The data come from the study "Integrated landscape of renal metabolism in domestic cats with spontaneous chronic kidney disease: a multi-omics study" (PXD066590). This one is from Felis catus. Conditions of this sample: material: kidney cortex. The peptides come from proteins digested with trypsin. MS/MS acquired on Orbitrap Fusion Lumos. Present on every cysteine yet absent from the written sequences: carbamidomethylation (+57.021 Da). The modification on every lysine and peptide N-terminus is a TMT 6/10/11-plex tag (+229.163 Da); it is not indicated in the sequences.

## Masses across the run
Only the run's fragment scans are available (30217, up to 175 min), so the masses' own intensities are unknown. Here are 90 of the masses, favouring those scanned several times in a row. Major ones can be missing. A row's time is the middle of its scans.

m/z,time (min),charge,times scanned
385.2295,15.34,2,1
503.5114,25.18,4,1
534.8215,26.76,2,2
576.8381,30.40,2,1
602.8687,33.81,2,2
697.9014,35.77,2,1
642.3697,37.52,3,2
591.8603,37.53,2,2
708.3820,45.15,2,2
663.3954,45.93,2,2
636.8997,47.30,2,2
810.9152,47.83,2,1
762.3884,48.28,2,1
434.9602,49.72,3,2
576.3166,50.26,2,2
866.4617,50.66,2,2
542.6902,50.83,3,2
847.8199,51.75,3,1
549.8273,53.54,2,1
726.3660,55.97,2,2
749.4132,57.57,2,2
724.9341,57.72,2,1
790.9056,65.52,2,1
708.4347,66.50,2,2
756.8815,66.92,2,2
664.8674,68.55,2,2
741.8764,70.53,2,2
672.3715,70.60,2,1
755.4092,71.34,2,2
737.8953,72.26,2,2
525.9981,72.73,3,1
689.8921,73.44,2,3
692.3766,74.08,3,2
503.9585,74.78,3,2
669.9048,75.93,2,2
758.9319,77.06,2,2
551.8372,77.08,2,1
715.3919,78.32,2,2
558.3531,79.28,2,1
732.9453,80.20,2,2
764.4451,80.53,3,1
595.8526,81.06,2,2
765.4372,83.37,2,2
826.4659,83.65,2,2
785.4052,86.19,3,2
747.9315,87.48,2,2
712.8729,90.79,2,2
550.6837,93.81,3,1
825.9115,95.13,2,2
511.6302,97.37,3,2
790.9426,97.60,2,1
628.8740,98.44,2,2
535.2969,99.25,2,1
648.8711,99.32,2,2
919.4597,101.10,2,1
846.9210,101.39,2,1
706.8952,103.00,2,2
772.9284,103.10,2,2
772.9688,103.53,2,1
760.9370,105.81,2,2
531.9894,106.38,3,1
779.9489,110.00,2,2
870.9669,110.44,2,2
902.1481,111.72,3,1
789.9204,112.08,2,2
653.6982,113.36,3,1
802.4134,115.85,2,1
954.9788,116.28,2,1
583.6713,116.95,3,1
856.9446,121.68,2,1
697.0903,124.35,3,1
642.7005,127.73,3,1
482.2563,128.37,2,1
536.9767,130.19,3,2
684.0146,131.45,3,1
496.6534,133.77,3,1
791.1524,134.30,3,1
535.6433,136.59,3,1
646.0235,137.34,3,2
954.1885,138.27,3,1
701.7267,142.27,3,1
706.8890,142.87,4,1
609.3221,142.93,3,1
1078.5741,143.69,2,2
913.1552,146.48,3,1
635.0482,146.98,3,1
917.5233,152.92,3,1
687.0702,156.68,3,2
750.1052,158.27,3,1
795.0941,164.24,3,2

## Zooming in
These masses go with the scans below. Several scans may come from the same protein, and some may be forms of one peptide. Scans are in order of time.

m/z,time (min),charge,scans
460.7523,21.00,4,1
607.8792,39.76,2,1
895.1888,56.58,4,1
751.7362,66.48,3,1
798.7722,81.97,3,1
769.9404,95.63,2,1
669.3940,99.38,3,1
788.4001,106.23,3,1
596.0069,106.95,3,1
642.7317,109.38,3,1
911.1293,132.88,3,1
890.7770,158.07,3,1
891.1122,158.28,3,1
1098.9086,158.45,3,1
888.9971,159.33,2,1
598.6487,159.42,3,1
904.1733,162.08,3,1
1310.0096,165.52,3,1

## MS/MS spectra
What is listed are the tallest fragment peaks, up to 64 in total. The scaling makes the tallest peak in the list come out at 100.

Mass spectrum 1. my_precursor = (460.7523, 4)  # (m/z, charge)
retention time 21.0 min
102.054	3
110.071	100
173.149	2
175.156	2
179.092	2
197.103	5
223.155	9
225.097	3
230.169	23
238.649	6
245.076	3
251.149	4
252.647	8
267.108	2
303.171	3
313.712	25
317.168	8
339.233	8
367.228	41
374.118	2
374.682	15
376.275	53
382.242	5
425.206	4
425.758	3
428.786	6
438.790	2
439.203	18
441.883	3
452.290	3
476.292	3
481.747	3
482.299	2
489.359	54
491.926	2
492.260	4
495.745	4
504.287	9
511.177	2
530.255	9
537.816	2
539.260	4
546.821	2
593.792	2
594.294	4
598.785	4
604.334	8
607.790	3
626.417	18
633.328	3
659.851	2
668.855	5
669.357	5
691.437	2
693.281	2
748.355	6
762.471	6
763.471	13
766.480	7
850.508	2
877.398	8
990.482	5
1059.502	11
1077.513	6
Possible peptides:
- HHEDEISHHIK: 99%
Fragment matches: 102.054 -> E immonium, 110.071 -> H immonium, 197.103 -> internal SH-CO, 223.155 -> internal HI-CO, 225.097 -> internal SH, 230.169 -> cleaved tag, 245.076 -> internal ED, 251.149 -> internal HI, 252.647 -> b2(2+), 267.108 -> internal HE, 313.712 -> y3(2+), 317.168 -> b3(2+), 339.233 -> a1, 367.228 -> b1, 374.118 -> internal EDE, 374.682 -> b4(2+), 376.275 -> y1, 382.242 -> y4(2+), 425.758 -> y5(2+), 439.203 -> b5(2+), 476.292 -> a2, 482.299 -> y6(2+), 489.359 -> y2, 491.926 -> y10(3+), 492.260 -> y10(3+)+i, 495.745 -> b6(2+), 504.287 -> b2, 511.177 -> internal HEDE, 530.255 -> b7-H2O(2+), 537.816 -> y7-H2O(2+), 539.260 -> b7(2+), 546.821 -> y7(2+), 598.785 -> b8-H2O(2+), 604.334 -> y8(2+), 607.790 -> b8(2+), 626.417 -> y3, 633.328 -> b3, 659.851 -> y9-H2O(2+), 668.855 -> y9(2+), 669.357 -> y9(2+)+i, 748.355 -> b4, 763.471 -> y4, 850.508 -> y5, 877.398 -> b5, 990.482 -> b6, 1059.502 -> b7-H2O, 1077.513 -> b7

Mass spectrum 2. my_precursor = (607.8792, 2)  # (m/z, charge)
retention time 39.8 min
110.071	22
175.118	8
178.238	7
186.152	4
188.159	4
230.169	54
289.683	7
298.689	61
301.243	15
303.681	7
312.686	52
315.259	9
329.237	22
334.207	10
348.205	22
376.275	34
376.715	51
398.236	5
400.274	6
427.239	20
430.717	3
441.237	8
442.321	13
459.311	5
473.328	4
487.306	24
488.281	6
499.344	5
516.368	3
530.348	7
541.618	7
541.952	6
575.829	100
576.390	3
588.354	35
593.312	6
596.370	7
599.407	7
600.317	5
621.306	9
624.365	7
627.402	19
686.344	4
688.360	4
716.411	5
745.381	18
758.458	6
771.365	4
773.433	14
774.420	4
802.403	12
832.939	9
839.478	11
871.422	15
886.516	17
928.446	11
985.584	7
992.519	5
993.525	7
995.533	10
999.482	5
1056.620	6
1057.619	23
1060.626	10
Possible peptides:
- VLGQPDK: 98%
Fragment matches: 230.169 -> cleaved tag, 301.243 -> a1, 329.237 -> b1, 376.275 -> y1, 442.321 -> b2, 499.344 -> b3, 588.354 -> y3, 599.407 -> a4, 627.402 -> b4, 716.411 -> y4, 773.433 -> y5, 839.478 -> b6, 886.516 -> y6

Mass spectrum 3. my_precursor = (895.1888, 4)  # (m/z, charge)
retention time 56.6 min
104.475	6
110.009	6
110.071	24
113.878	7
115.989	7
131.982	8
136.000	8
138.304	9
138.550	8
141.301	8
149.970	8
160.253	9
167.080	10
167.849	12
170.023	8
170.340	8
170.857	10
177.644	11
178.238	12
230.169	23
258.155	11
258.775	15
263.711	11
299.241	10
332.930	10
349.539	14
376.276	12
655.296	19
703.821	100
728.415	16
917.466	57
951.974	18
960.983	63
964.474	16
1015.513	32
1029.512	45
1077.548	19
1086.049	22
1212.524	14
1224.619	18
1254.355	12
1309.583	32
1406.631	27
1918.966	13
Possible peptides:
- LQGEAPQSAPRPQEDSHIPPGYISQEACER as its M+1 isotope: 60%
Fragment matches: 110.071 -> H immonium, 230.169 -> cleaved tag, 655.296 -> y11(2+), 703.821 -> y12(2+), 728.415 -> b5, 917.466 -> b15(2+), 951.974 -> b16-H2O(2+), 960.983 -> b16(2+), 1029.512 -> b17(2+), 1077.548 -> b18-NH3(2+), 1086.049 -> b18(2+), 1212.524 -> y10, 1309.583 -> y11, 1406.631 -> y12

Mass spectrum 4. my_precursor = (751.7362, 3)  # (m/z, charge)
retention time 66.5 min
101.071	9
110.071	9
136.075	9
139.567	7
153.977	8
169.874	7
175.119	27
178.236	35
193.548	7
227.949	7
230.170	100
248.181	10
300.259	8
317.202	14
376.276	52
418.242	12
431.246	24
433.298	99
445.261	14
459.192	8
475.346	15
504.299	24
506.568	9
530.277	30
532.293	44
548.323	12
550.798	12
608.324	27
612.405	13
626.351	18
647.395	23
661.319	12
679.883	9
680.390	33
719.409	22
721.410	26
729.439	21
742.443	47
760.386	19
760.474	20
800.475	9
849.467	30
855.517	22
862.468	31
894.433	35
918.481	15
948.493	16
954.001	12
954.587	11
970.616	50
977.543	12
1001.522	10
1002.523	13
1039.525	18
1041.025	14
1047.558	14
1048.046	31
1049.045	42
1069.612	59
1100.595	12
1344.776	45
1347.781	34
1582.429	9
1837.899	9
Possible peptides:
- QGDMVLEKPYSEATAR: 99%
Fragment matches: 101.071 -> Q immonium, 136.075 -> Y immonium, 175.119 -> y1, 230.170 -> cleaved tag, 418.242 -> y4, 530.277 -> b3, 626.351 -> y9(2+), 661.319 -> b4, 680.390 -> b8(2+), 760.386 -> b5, 862.468 -> y13(2+), 894.433 -> y8, 918.481 -> b12(2+), 948.493 -> y15(2+), 954.001 -> b13(2+), 1002.523 -> b7
Likely interfering peptide: SNTPILVDGK (2+, m/z 751.45): 376.276 -> y1, 431.246 -> b2, 433.298 -> y2, 532.293 -> b3, 548.323 -> y3, 647.395 -> y4, 760.474 -> y5, 855.517 -> b6, 954.587 -> b7, 970.616 -> y7, 1069.612 -> b8

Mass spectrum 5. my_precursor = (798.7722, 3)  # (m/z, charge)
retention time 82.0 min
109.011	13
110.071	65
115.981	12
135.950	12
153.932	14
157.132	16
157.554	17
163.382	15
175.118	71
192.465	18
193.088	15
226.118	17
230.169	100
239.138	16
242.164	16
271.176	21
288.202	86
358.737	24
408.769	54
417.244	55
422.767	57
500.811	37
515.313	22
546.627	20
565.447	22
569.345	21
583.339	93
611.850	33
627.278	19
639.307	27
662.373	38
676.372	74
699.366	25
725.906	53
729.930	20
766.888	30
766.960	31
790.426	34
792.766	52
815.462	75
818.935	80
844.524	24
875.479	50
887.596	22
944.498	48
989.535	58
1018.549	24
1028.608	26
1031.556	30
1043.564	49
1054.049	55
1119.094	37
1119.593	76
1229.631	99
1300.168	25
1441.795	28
Possible peptides:
- EKQPSHGEVEGLLDEIR: 99%
Fragment matches: 110.071 -> H immonium, 175.118 -> y1, 226.118 -> internal QP, 230.169 -> cleaved tag, 271.176 -> y2-NH3, 288.202 -> y2, 358.737 -> b2(2+), 417.244 -> y3, 422.767 -> b3(2+), 583.339 -> b6(2+), 611.850 -> b7(2+), 676.372 -> b8(2+), 725.906 -> b9(2+), 766.888 -> y14-H2O(2+), 790.426 -> b10(2+), 792.766 -> precursor-H2O(3+), 815.462 -> y7, 818.935 -> b11(2+), 844.524 -> b3, 875.479 -> b12(2+), 944.498 -> y8, 989.535 -> b14(2+), 1018.549 -> y16(2+), 1028.608 -> b5, 1043.564 -> y9, 1054.049 -> b15(2+), 1229.631 -> y11

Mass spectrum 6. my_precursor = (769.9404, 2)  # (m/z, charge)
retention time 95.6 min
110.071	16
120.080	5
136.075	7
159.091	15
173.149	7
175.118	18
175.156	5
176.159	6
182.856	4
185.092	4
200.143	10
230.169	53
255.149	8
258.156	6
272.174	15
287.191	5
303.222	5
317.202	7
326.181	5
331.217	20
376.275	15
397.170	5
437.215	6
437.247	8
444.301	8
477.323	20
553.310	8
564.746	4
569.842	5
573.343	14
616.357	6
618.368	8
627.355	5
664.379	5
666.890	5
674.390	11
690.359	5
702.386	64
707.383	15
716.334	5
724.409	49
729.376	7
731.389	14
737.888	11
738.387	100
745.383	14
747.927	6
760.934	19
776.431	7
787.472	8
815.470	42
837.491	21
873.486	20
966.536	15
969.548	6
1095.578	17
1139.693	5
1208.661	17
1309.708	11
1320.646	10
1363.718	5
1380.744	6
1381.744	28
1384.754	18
Possible peptides:
- TLEEIPGPGQLR: 99%
Fragment matches: 175.118 -> y1, 230.169 -> cleaved tag, 303.222 -> a1, 331.217 -> b1, 437.215 -> internal PGPGQ, 444.301 -> b2, 553.310 -> y5-NH3, 573.343 -> b3, 627.355 -> y6, 674.390 -> a4, 702.386 -> b4, 707.383 -> y7-NH3, 724.409 -> y7, 760.934 -> precursor-H2O(2+), 787.472 -> a5, 815.470 -> b5, 837.491 -> y8, 966.536 -> y9, 969.548 -> b7, 1095.578 -> y10, 1208.661 -> y11

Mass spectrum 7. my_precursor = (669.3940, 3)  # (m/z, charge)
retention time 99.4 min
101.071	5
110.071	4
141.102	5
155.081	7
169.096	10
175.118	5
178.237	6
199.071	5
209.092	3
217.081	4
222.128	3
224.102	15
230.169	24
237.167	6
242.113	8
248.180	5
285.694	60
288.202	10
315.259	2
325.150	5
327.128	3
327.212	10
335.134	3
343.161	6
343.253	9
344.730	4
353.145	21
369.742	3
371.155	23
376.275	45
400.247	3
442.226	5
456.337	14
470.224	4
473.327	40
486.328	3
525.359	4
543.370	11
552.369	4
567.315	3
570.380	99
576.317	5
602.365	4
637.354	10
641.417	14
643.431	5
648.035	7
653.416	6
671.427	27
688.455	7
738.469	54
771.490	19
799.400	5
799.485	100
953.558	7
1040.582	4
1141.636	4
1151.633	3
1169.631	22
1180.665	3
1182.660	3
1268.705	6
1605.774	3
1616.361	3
Possible peptides:
- LLSQQPGSEVPAPPK: 99%
Fragment matches: 101.071 -> Q immonium, 141.102 -> internal PA-CO, 155.081 -> internal PG, 169.096 -> internal PA, 199.071 -> internal SE-H2O, 217.081 -> internal SE, 224.102 -> internal PGS-H2O, 230.169 -> cleaved tag, 237.167 -> y2(2+), 242.113 -> internal PGS, 285.694 -> y3(2+), 315.259 -> a1, 343.253 -> b1, 369.742 -> y5(2+), 371.155 -> internal PGSE, 376.275 -> y1, 456.337 -> b2, 470.224 -> internal PGSEV, 473.327 -> y2, 525.359 -> b3-H2O, 543.370 -> b3, 552.369 -> y3-H2O, 570.380 -> y3, 641.417 -> y4, 643.431 -> a4, 653.416 -> b4-H2O, 671.427 -> b4, 738.469 -> y5, 771.490 -> a5, 799.485 -> b5, 953.558 -> b7, 1040.582 -> b8, 1141.636 -> a9, 1169.631 -> b9, 1268.705 -> b10

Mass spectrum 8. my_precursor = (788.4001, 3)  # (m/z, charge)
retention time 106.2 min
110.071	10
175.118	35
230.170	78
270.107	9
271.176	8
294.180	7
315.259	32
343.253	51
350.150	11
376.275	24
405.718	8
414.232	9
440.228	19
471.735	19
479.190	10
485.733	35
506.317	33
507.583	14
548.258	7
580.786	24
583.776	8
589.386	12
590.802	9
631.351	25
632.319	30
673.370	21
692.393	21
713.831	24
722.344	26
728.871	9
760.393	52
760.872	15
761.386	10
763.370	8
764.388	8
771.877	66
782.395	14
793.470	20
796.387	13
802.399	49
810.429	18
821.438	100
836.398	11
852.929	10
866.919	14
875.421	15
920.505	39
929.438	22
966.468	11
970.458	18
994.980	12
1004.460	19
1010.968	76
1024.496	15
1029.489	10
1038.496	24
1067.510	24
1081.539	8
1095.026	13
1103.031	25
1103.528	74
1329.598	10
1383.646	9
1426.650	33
Possible peptides:
- IYWEVPGEREDEAQGSLR: 99%
Fragment matches: 175.118 -> y1, 230.170 -> cleaved tag, 271.176 -> y2-NH3, 315.259 -> a1, 343.253 -> b1, 350.150 -> internal YW, 479.190 -> internal YWE, 506.317 -> b2, 580.786 -> y10(2+), 631.351 -> y6, 692.393 -> b3, 713.831 -> y13-NH3(2+), 722.344 -> y13(2+), 760.393 -> y7, 763.370 -> y14-NH3(2+), 771.877 -> y14(2+), 782.395 -> precursor-H2O(3+), 802.399 -> b11(2+), 821.438 -> b4, 836.398 -> y15(2+), 866.919 -> b12(2+), 875.421 -> y8, 920.505 -> b5, 929.438 -> y16(2+), 966.468 -> b14(2+), 994.980 -> b15(2+), 1004.460 -> y9, 1010.968 -> y17(2+), 1029.489 -> b16-H2O(2+), 1038.496 -> b16(2+), 1329.598 -> y12-NH3, 1426.650 -> y13-NH3

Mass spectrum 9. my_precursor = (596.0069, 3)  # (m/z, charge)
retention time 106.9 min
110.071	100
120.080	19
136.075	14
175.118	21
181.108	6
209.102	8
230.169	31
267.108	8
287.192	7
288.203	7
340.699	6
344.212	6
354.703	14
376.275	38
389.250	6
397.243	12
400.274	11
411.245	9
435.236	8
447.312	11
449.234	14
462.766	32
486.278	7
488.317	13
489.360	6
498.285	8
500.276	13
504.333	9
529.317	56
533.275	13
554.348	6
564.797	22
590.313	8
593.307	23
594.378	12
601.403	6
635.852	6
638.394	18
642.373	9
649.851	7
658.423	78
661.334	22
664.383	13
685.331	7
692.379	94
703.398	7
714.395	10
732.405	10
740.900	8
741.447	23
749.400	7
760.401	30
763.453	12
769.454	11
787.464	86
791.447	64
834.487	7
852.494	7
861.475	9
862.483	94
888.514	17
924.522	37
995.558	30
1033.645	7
Possible peptides:
- GLEYVAHEGLVTLR: 99%
Fragment matches: 110.071 -> H immonium, 136.075 -> Y immonium, 175.118 -> y1, 181.108 -> internal AH-CO, 209.102 -> internal AH, 230.169 -> cleaved tag, 267.108 -> internal HE, 287.192 -> b1, 288.203 -> y2, 389.250 -> y3, 400.274 -> b2, 462.766 -> y8(2+), 488.317 -> y4, 498.285 -> y9(2+), 500.276 -> b7(2+), 529.317 -> b3, 564.797 -> b8(2+), 593.307 -> b9(2+), 601.403 -> y5, 649.851 -> b10(2+), 658.423 -> y6, 664.383 -> a4, 692.379 -> b4, 740.900 -> b12-H2O(2+), 763.453 -> a5, 769.454 -> y7-H2O, 787.464 -> y7, 791.447 -> b5, 834.487 -> a6, 862.483 -> b6, 924.522 -> y8, 995.558 -> y9

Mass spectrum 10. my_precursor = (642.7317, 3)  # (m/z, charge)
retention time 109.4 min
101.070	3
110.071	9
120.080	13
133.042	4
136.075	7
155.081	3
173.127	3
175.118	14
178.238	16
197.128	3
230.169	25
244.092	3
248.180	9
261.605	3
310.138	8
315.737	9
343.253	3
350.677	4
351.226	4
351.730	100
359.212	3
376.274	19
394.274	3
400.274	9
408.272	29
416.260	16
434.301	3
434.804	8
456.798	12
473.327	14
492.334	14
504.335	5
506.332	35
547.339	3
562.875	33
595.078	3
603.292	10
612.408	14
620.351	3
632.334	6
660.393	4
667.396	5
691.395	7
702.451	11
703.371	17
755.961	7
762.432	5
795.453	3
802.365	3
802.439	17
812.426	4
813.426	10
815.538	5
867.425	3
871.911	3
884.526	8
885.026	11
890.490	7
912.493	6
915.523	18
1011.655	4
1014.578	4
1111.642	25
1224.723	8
Possible peptides:
- KDIPVLVATDVAAR: 99%
Fragment matches: 175.118 -> y1, 197.128 -> internal PV, 230.169 -> cleaved tag, 351.730 -> b2(2+), 408.272 -> b3(2+), 416.260 -> y4, 456.798 -> b4(2+), 506.332 -> b5(2+), 562.875 -> b6(2+), 612.408 -> b7(2+), 632.334 -> y6, 702.451 -> b2, 703.371 -> y7, 755.961 -> b10(2+), 802.439 -> y8, 815.538 -> b3, 915.523 -> y9, 1011.655 -> b5, 1111.642 -> y11, 1224.723 -> y12

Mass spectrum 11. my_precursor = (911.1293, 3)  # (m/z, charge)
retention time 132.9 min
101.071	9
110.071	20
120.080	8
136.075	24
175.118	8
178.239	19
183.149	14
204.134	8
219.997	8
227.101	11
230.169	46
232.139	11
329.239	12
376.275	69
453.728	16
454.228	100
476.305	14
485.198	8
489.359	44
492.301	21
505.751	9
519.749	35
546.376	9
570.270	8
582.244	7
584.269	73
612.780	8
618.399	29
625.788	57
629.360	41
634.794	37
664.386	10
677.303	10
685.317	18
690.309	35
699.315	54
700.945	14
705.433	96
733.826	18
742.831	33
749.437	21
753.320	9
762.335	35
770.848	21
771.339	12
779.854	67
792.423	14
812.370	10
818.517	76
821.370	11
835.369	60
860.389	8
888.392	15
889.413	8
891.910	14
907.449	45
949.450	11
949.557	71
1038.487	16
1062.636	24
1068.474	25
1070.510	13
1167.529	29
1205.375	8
Possible peptides:
- VYHYDMETESGQLMLSELK: 99%
Fragment matches: 101.071 -> Q immonium, 110.071 -> H immonium, 136.075 -> Y immonium, 230.169 -> cleaved tag, 329.239 -> b1, 376.275 -> y1, 454.228 -> b5(2+), 489.359 -> y2, 492.301 -> b2, 519.749 -> b6(2+), 584.269 -> b7(2+), 618.399 -> y3, 625.788 -> b8-H2O(2+), 629.360 -> b3, 634.794 -> b8(2+), 690.309 -> b9-H2O(2+), 699.315 -> b9(2+), 705.433 -> y4, 733.826 -> b10-H2O(2+), 742.831 -> b10(2+), 762.335 -> b11-H2O(2+), 771.339 -> b11(2+), 792.423 -> b4, 818.517 -> y5, 835.369 -> b12(2+), 891.910 -> b13(2+), 907.449 -> b5, 949.557 -> y6, 1038.487 -> b6, 1062.636 -> y7, 1167.529 -> b7

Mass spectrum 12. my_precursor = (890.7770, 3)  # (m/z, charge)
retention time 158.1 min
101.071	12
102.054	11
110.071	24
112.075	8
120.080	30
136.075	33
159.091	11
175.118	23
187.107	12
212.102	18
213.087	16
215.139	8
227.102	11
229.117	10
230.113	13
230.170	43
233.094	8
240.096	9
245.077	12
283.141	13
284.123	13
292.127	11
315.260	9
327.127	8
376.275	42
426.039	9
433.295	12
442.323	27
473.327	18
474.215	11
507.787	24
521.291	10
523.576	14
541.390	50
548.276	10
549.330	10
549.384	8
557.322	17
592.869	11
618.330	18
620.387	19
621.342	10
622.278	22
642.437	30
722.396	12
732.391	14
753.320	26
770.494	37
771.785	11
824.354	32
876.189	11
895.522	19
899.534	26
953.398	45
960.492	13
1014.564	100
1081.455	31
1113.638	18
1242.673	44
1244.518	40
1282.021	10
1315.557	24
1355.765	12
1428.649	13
Possible peptides:
- LVVTQEDVELAYQEAMMNMAR: 99%
Fragment matches: 101.071 -> Q immonium, 102.054 -> E immonium, 136.075 -> Y immonium, 175.118 -> y1, 212.102 -> internal TQ-H2O, 229.117 -> internal VE, 230.113 -> internal TQ, 230.170 -> cleaved tag, 245.077 -> internal ED, 292.127 -> internal YQ, 315.260 -> a1, 442.323 -> b2, 474.215 -> y4-NH3, 541.390 -> b3, 622.278 -> y5, 642.437 -> b4, 753.320 -> y6, 770.494 -> b5, 824.354 -> y7, 899.534 -> b6, 953.398 -> y8, 1014.564 -> b7, 1081.455 -> y9, 1113.638 -> b8, 1242.673 -> b9, 1244.518 -> y10, 1315.557 -> y11, 1355.765 -> b10, 1428.649 -> y12

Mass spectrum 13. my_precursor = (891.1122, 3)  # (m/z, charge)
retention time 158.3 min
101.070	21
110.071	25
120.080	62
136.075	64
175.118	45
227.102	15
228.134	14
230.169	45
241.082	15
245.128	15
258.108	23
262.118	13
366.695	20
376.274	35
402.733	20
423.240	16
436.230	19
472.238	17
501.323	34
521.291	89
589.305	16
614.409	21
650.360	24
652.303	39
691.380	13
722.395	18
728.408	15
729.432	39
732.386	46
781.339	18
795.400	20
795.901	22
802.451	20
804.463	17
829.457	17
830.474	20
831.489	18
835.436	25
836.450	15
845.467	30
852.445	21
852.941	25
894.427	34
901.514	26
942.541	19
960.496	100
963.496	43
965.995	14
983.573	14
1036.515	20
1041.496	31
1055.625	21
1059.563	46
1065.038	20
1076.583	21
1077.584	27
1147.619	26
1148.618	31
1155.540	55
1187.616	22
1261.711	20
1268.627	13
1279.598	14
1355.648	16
Possible peptides:
- YQPNIDVQESINFLESEFNR: 99%
Fragment matches: 101.070 -> Q immonium, 120.080 -> F immonium, 136.075 -> Y immonium, 175.118 -> y1, 228.134 -> internal NI, 230.169 -> cleaved tag, 258.108 -> internal QE, 262.118 -> internal NF, 436.230 -> y3, 521.291 -> b2, 652.303 -> y5, 732.386 -> b4, 781.339 -> y6, 845.467 -> b5, 894.427 -> y7, 960.496 -> b6, 1041.496 -> y8, 1059.563 -> b7, 1155.540 -> y9, 1187.616 -> b8, 1268.627 -> y10, 1355.648 -> y11

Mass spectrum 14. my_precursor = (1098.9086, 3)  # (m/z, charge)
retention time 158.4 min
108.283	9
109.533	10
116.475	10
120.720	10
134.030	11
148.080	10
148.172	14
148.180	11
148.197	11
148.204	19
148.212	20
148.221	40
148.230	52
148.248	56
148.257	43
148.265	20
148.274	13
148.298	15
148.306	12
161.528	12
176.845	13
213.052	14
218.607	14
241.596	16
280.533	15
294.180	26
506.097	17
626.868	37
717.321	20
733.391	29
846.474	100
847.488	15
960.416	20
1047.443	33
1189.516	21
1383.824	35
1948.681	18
Possible peptides:
- SSLESIPLTLLPAAAAAAGAAAASGGEEGGGGAGGR: 60%
Fragment matches: 717.321 -> y9, 733.391 -> b5, 846.474 -> b6, 960.416 -> y12, 1047.443 -> y13, 1189.516 -> y15, 1383.824 -> b11

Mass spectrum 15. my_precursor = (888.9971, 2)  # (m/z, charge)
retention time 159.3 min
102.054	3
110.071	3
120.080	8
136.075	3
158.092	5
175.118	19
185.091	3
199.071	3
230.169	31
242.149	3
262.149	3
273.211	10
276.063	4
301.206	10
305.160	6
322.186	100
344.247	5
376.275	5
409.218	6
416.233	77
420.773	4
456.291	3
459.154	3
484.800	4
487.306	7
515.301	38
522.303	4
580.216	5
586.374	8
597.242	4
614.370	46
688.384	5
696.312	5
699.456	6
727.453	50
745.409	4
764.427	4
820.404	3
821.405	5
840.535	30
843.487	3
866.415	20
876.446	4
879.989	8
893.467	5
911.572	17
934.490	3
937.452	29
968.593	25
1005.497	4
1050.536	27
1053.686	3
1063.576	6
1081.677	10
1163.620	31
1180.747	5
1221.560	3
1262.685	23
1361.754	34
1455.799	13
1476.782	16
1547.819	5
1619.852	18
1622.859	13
Possible peptides:
- ADVVLLAGIVCDFR: 99%
Fragment matches: 120.080 -> F immonium, 158.092 -> y1-NH3, 175.118 -> y1, 230.169 -> cleaved tag, 242.149 -> internal LAG, 273.211 -> a1, 276.063 -> internal CD, 301.206 -> b1, 305.160 -> y2-NH3, 322.186 -> y2, 416.233 -> b2, 487.306 -> a3, 515.301 -> b3, 580.216 -> y4-NH3, 586.374 -> a4, 597.242 -> y4, 614.370 -> b4, 696.312 -> y5, 699.456 -> a5, 727.453 -> b5, 840.535 -> b6, 866.415 -> y7, 879.989 -> precursor-H2O(2+), 911.572 -> b7, 937.452 -> y8, 968.593 -> b8, 1050.536 -> y9, 1053.686 -> a9, 1081.677 -> b9, 1163.620 -> y10, 1180.747 -> b10, 1262.685 -> y11, 1361.754 -> y12, 1455.799 -> b12, 1476.782 -> y13

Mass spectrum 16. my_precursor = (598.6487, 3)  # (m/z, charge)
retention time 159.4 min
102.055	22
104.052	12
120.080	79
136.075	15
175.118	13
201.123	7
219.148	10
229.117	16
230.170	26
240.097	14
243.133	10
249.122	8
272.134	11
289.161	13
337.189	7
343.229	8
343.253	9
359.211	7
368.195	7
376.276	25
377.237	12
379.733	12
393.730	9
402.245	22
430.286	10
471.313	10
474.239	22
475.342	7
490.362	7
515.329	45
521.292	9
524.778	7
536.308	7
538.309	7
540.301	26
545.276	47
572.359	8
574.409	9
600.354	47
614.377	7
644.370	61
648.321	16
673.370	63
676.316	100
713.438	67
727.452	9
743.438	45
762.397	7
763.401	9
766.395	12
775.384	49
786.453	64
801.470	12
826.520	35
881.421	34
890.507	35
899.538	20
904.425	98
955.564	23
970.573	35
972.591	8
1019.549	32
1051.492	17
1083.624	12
Possible peptides:
- EDAMVEFVELLNR: 99%
Fragment matches: 102.055 -> E immonium, 104.052 -> M immonium, 120.080 -> F immonium, 175.118 -> y1, 201.123 -> internal VE-CO, 229.117 -> internal VE, 230.170 -> cleaved tag, 243.133 -> internal EL, 272.134 -> y2-NH3, 289.161 -> y2, 359.211 -> b1, 402.245 -> y3, 474.239 -> b2, 515.329 -> y4, 545.276 -> b3, 644.370 -> y5, 648.321 -> a4, 676.316 -> b4, 743.438 -> y6, 775.384 -> b5, 890.507 -> y7, 904.425 -> b6, 1019.549 -> y8, 1051.492 -> b7

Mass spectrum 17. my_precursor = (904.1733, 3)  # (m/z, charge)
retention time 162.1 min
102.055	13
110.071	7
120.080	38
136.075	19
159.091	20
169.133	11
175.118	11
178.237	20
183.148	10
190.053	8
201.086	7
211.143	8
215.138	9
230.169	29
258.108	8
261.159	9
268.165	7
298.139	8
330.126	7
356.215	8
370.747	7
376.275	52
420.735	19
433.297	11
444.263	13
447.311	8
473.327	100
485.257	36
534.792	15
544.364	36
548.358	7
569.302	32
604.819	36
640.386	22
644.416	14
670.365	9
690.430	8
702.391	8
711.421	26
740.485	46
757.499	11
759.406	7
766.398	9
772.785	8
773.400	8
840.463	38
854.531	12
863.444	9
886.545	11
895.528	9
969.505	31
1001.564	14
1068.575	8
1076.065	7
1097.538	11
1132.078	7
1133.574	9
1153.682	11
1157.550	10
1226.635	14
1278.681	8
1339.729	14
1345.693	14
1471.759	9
Possible peptides:
- DVPVAEEVSALFAGELNPVAPK: 99%
Fragment matches: 102.055 -> E immonium, 120.080 -> F immonium, 201.086 -> internal AE, 230.169 -> cleaved tag, 258.108 -> internal AGE, 261.159 -> internal LF, 268.165 -> internal PVA, 330.126 -> internal AEE, 370.747 -> y5(2+), 376.275 -> y1, 444.263 -> b2, 473.327 -> y2, 544.364 -> y3, 640.386 -> b4, 711.421 -> b5, 740.485 -> y5, 840.463 -> b6, 854.531 -> y6, 969.505 -> b7, 1068.575 -> b8, 1153.682 -> y9, 1226.635 -> b10, 1339.729 -> b11

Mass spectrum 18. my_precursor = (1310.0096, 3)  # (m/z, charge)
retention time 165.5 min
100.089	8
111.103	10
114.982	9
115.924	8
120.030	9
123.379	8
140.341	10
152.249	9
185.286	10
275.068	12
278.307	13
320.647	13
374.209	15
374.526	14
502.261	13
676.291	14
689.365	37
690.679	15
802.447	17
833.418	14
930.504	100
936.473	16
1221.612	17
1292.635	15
Possible peptides:
- SVASDLQPYLQTLPVTTEIDSFAGIDYSLTEAPR as its M+1 isotope: 60%
Fragment matches: 502.261 -> internal LQPY, 689.365 -> b5, 802.447 -> b6, 930.504 -> b7, 936.473 -> y8, 1221.612 -> y11, 1292.635 -> y12

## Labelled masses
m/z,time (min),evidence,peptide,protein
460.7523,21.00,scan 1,HHEDEISHHIK,"ATPase inhibitor, mitochondrial (A0ABI7ZT71)"
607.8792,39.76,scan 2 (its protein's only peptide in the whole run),VLGQPDK,G6PC1 (rests on one peptide)
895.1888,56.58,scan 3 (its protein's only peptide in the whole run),LQGEAPQSAPRPQEDSHIPPGYISQEACER as its M+1 isotope (uncertain),"DEF6, if the peptide is right (rests on one peptide)"
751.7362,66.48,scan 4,QGDMVLEKPYSEATAR,AFG3L2
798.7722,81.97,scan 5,EKQPSHGEVEGLLDEIR,LGALS3BP
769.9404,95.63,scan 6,TLEEIPGPGQLR,CYP27A1
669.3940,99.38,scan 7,LLSQQPGSEVPAPPK,VARS1
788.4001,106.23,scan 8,IYWEVPGEREDEAQGSLR,RHBG
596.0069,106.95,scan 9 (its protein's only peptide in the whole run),GLEYVAHEGLVTLR,LBP (rests on one peptide)
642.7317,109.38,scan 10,KDIPVLVATDVAAR,DDX42
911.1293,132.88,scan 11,VYHYDMETESGQLMLSELK,VNN1
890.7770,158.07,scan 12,LVVTQEDVELAYQEAMMNMAR,SEPHS1
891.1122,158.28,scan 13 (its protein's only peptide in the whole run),YQPNIDVQESINFLESEFNR,CD109 (rests on one peptide)
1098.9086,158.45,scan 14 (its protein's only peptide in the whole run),SSLESIPLTLLPAAAAAAGAAAASGGEEGGGGAGGR (uncertain),"EXOC8, if the peptide is right (rests on one peptide)"
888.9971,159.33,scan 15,ADVVLLAGIVCDFR,ILVBL
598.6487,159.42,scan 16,EDAMVEFVELLNR,ACBD3
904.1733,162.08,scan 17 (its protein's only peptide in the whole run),DVPVAEEVSALFAGELNPVAPK,AP3D1 (rests on one peptide)
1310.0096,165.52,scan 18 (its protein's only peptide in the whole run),SVASDLQPYLQTLPVTTEIDSFAGIDYSLTEAPR as its M+1 isotope (uncertain),"LBP, if the peptide is right (rests on one peptide)"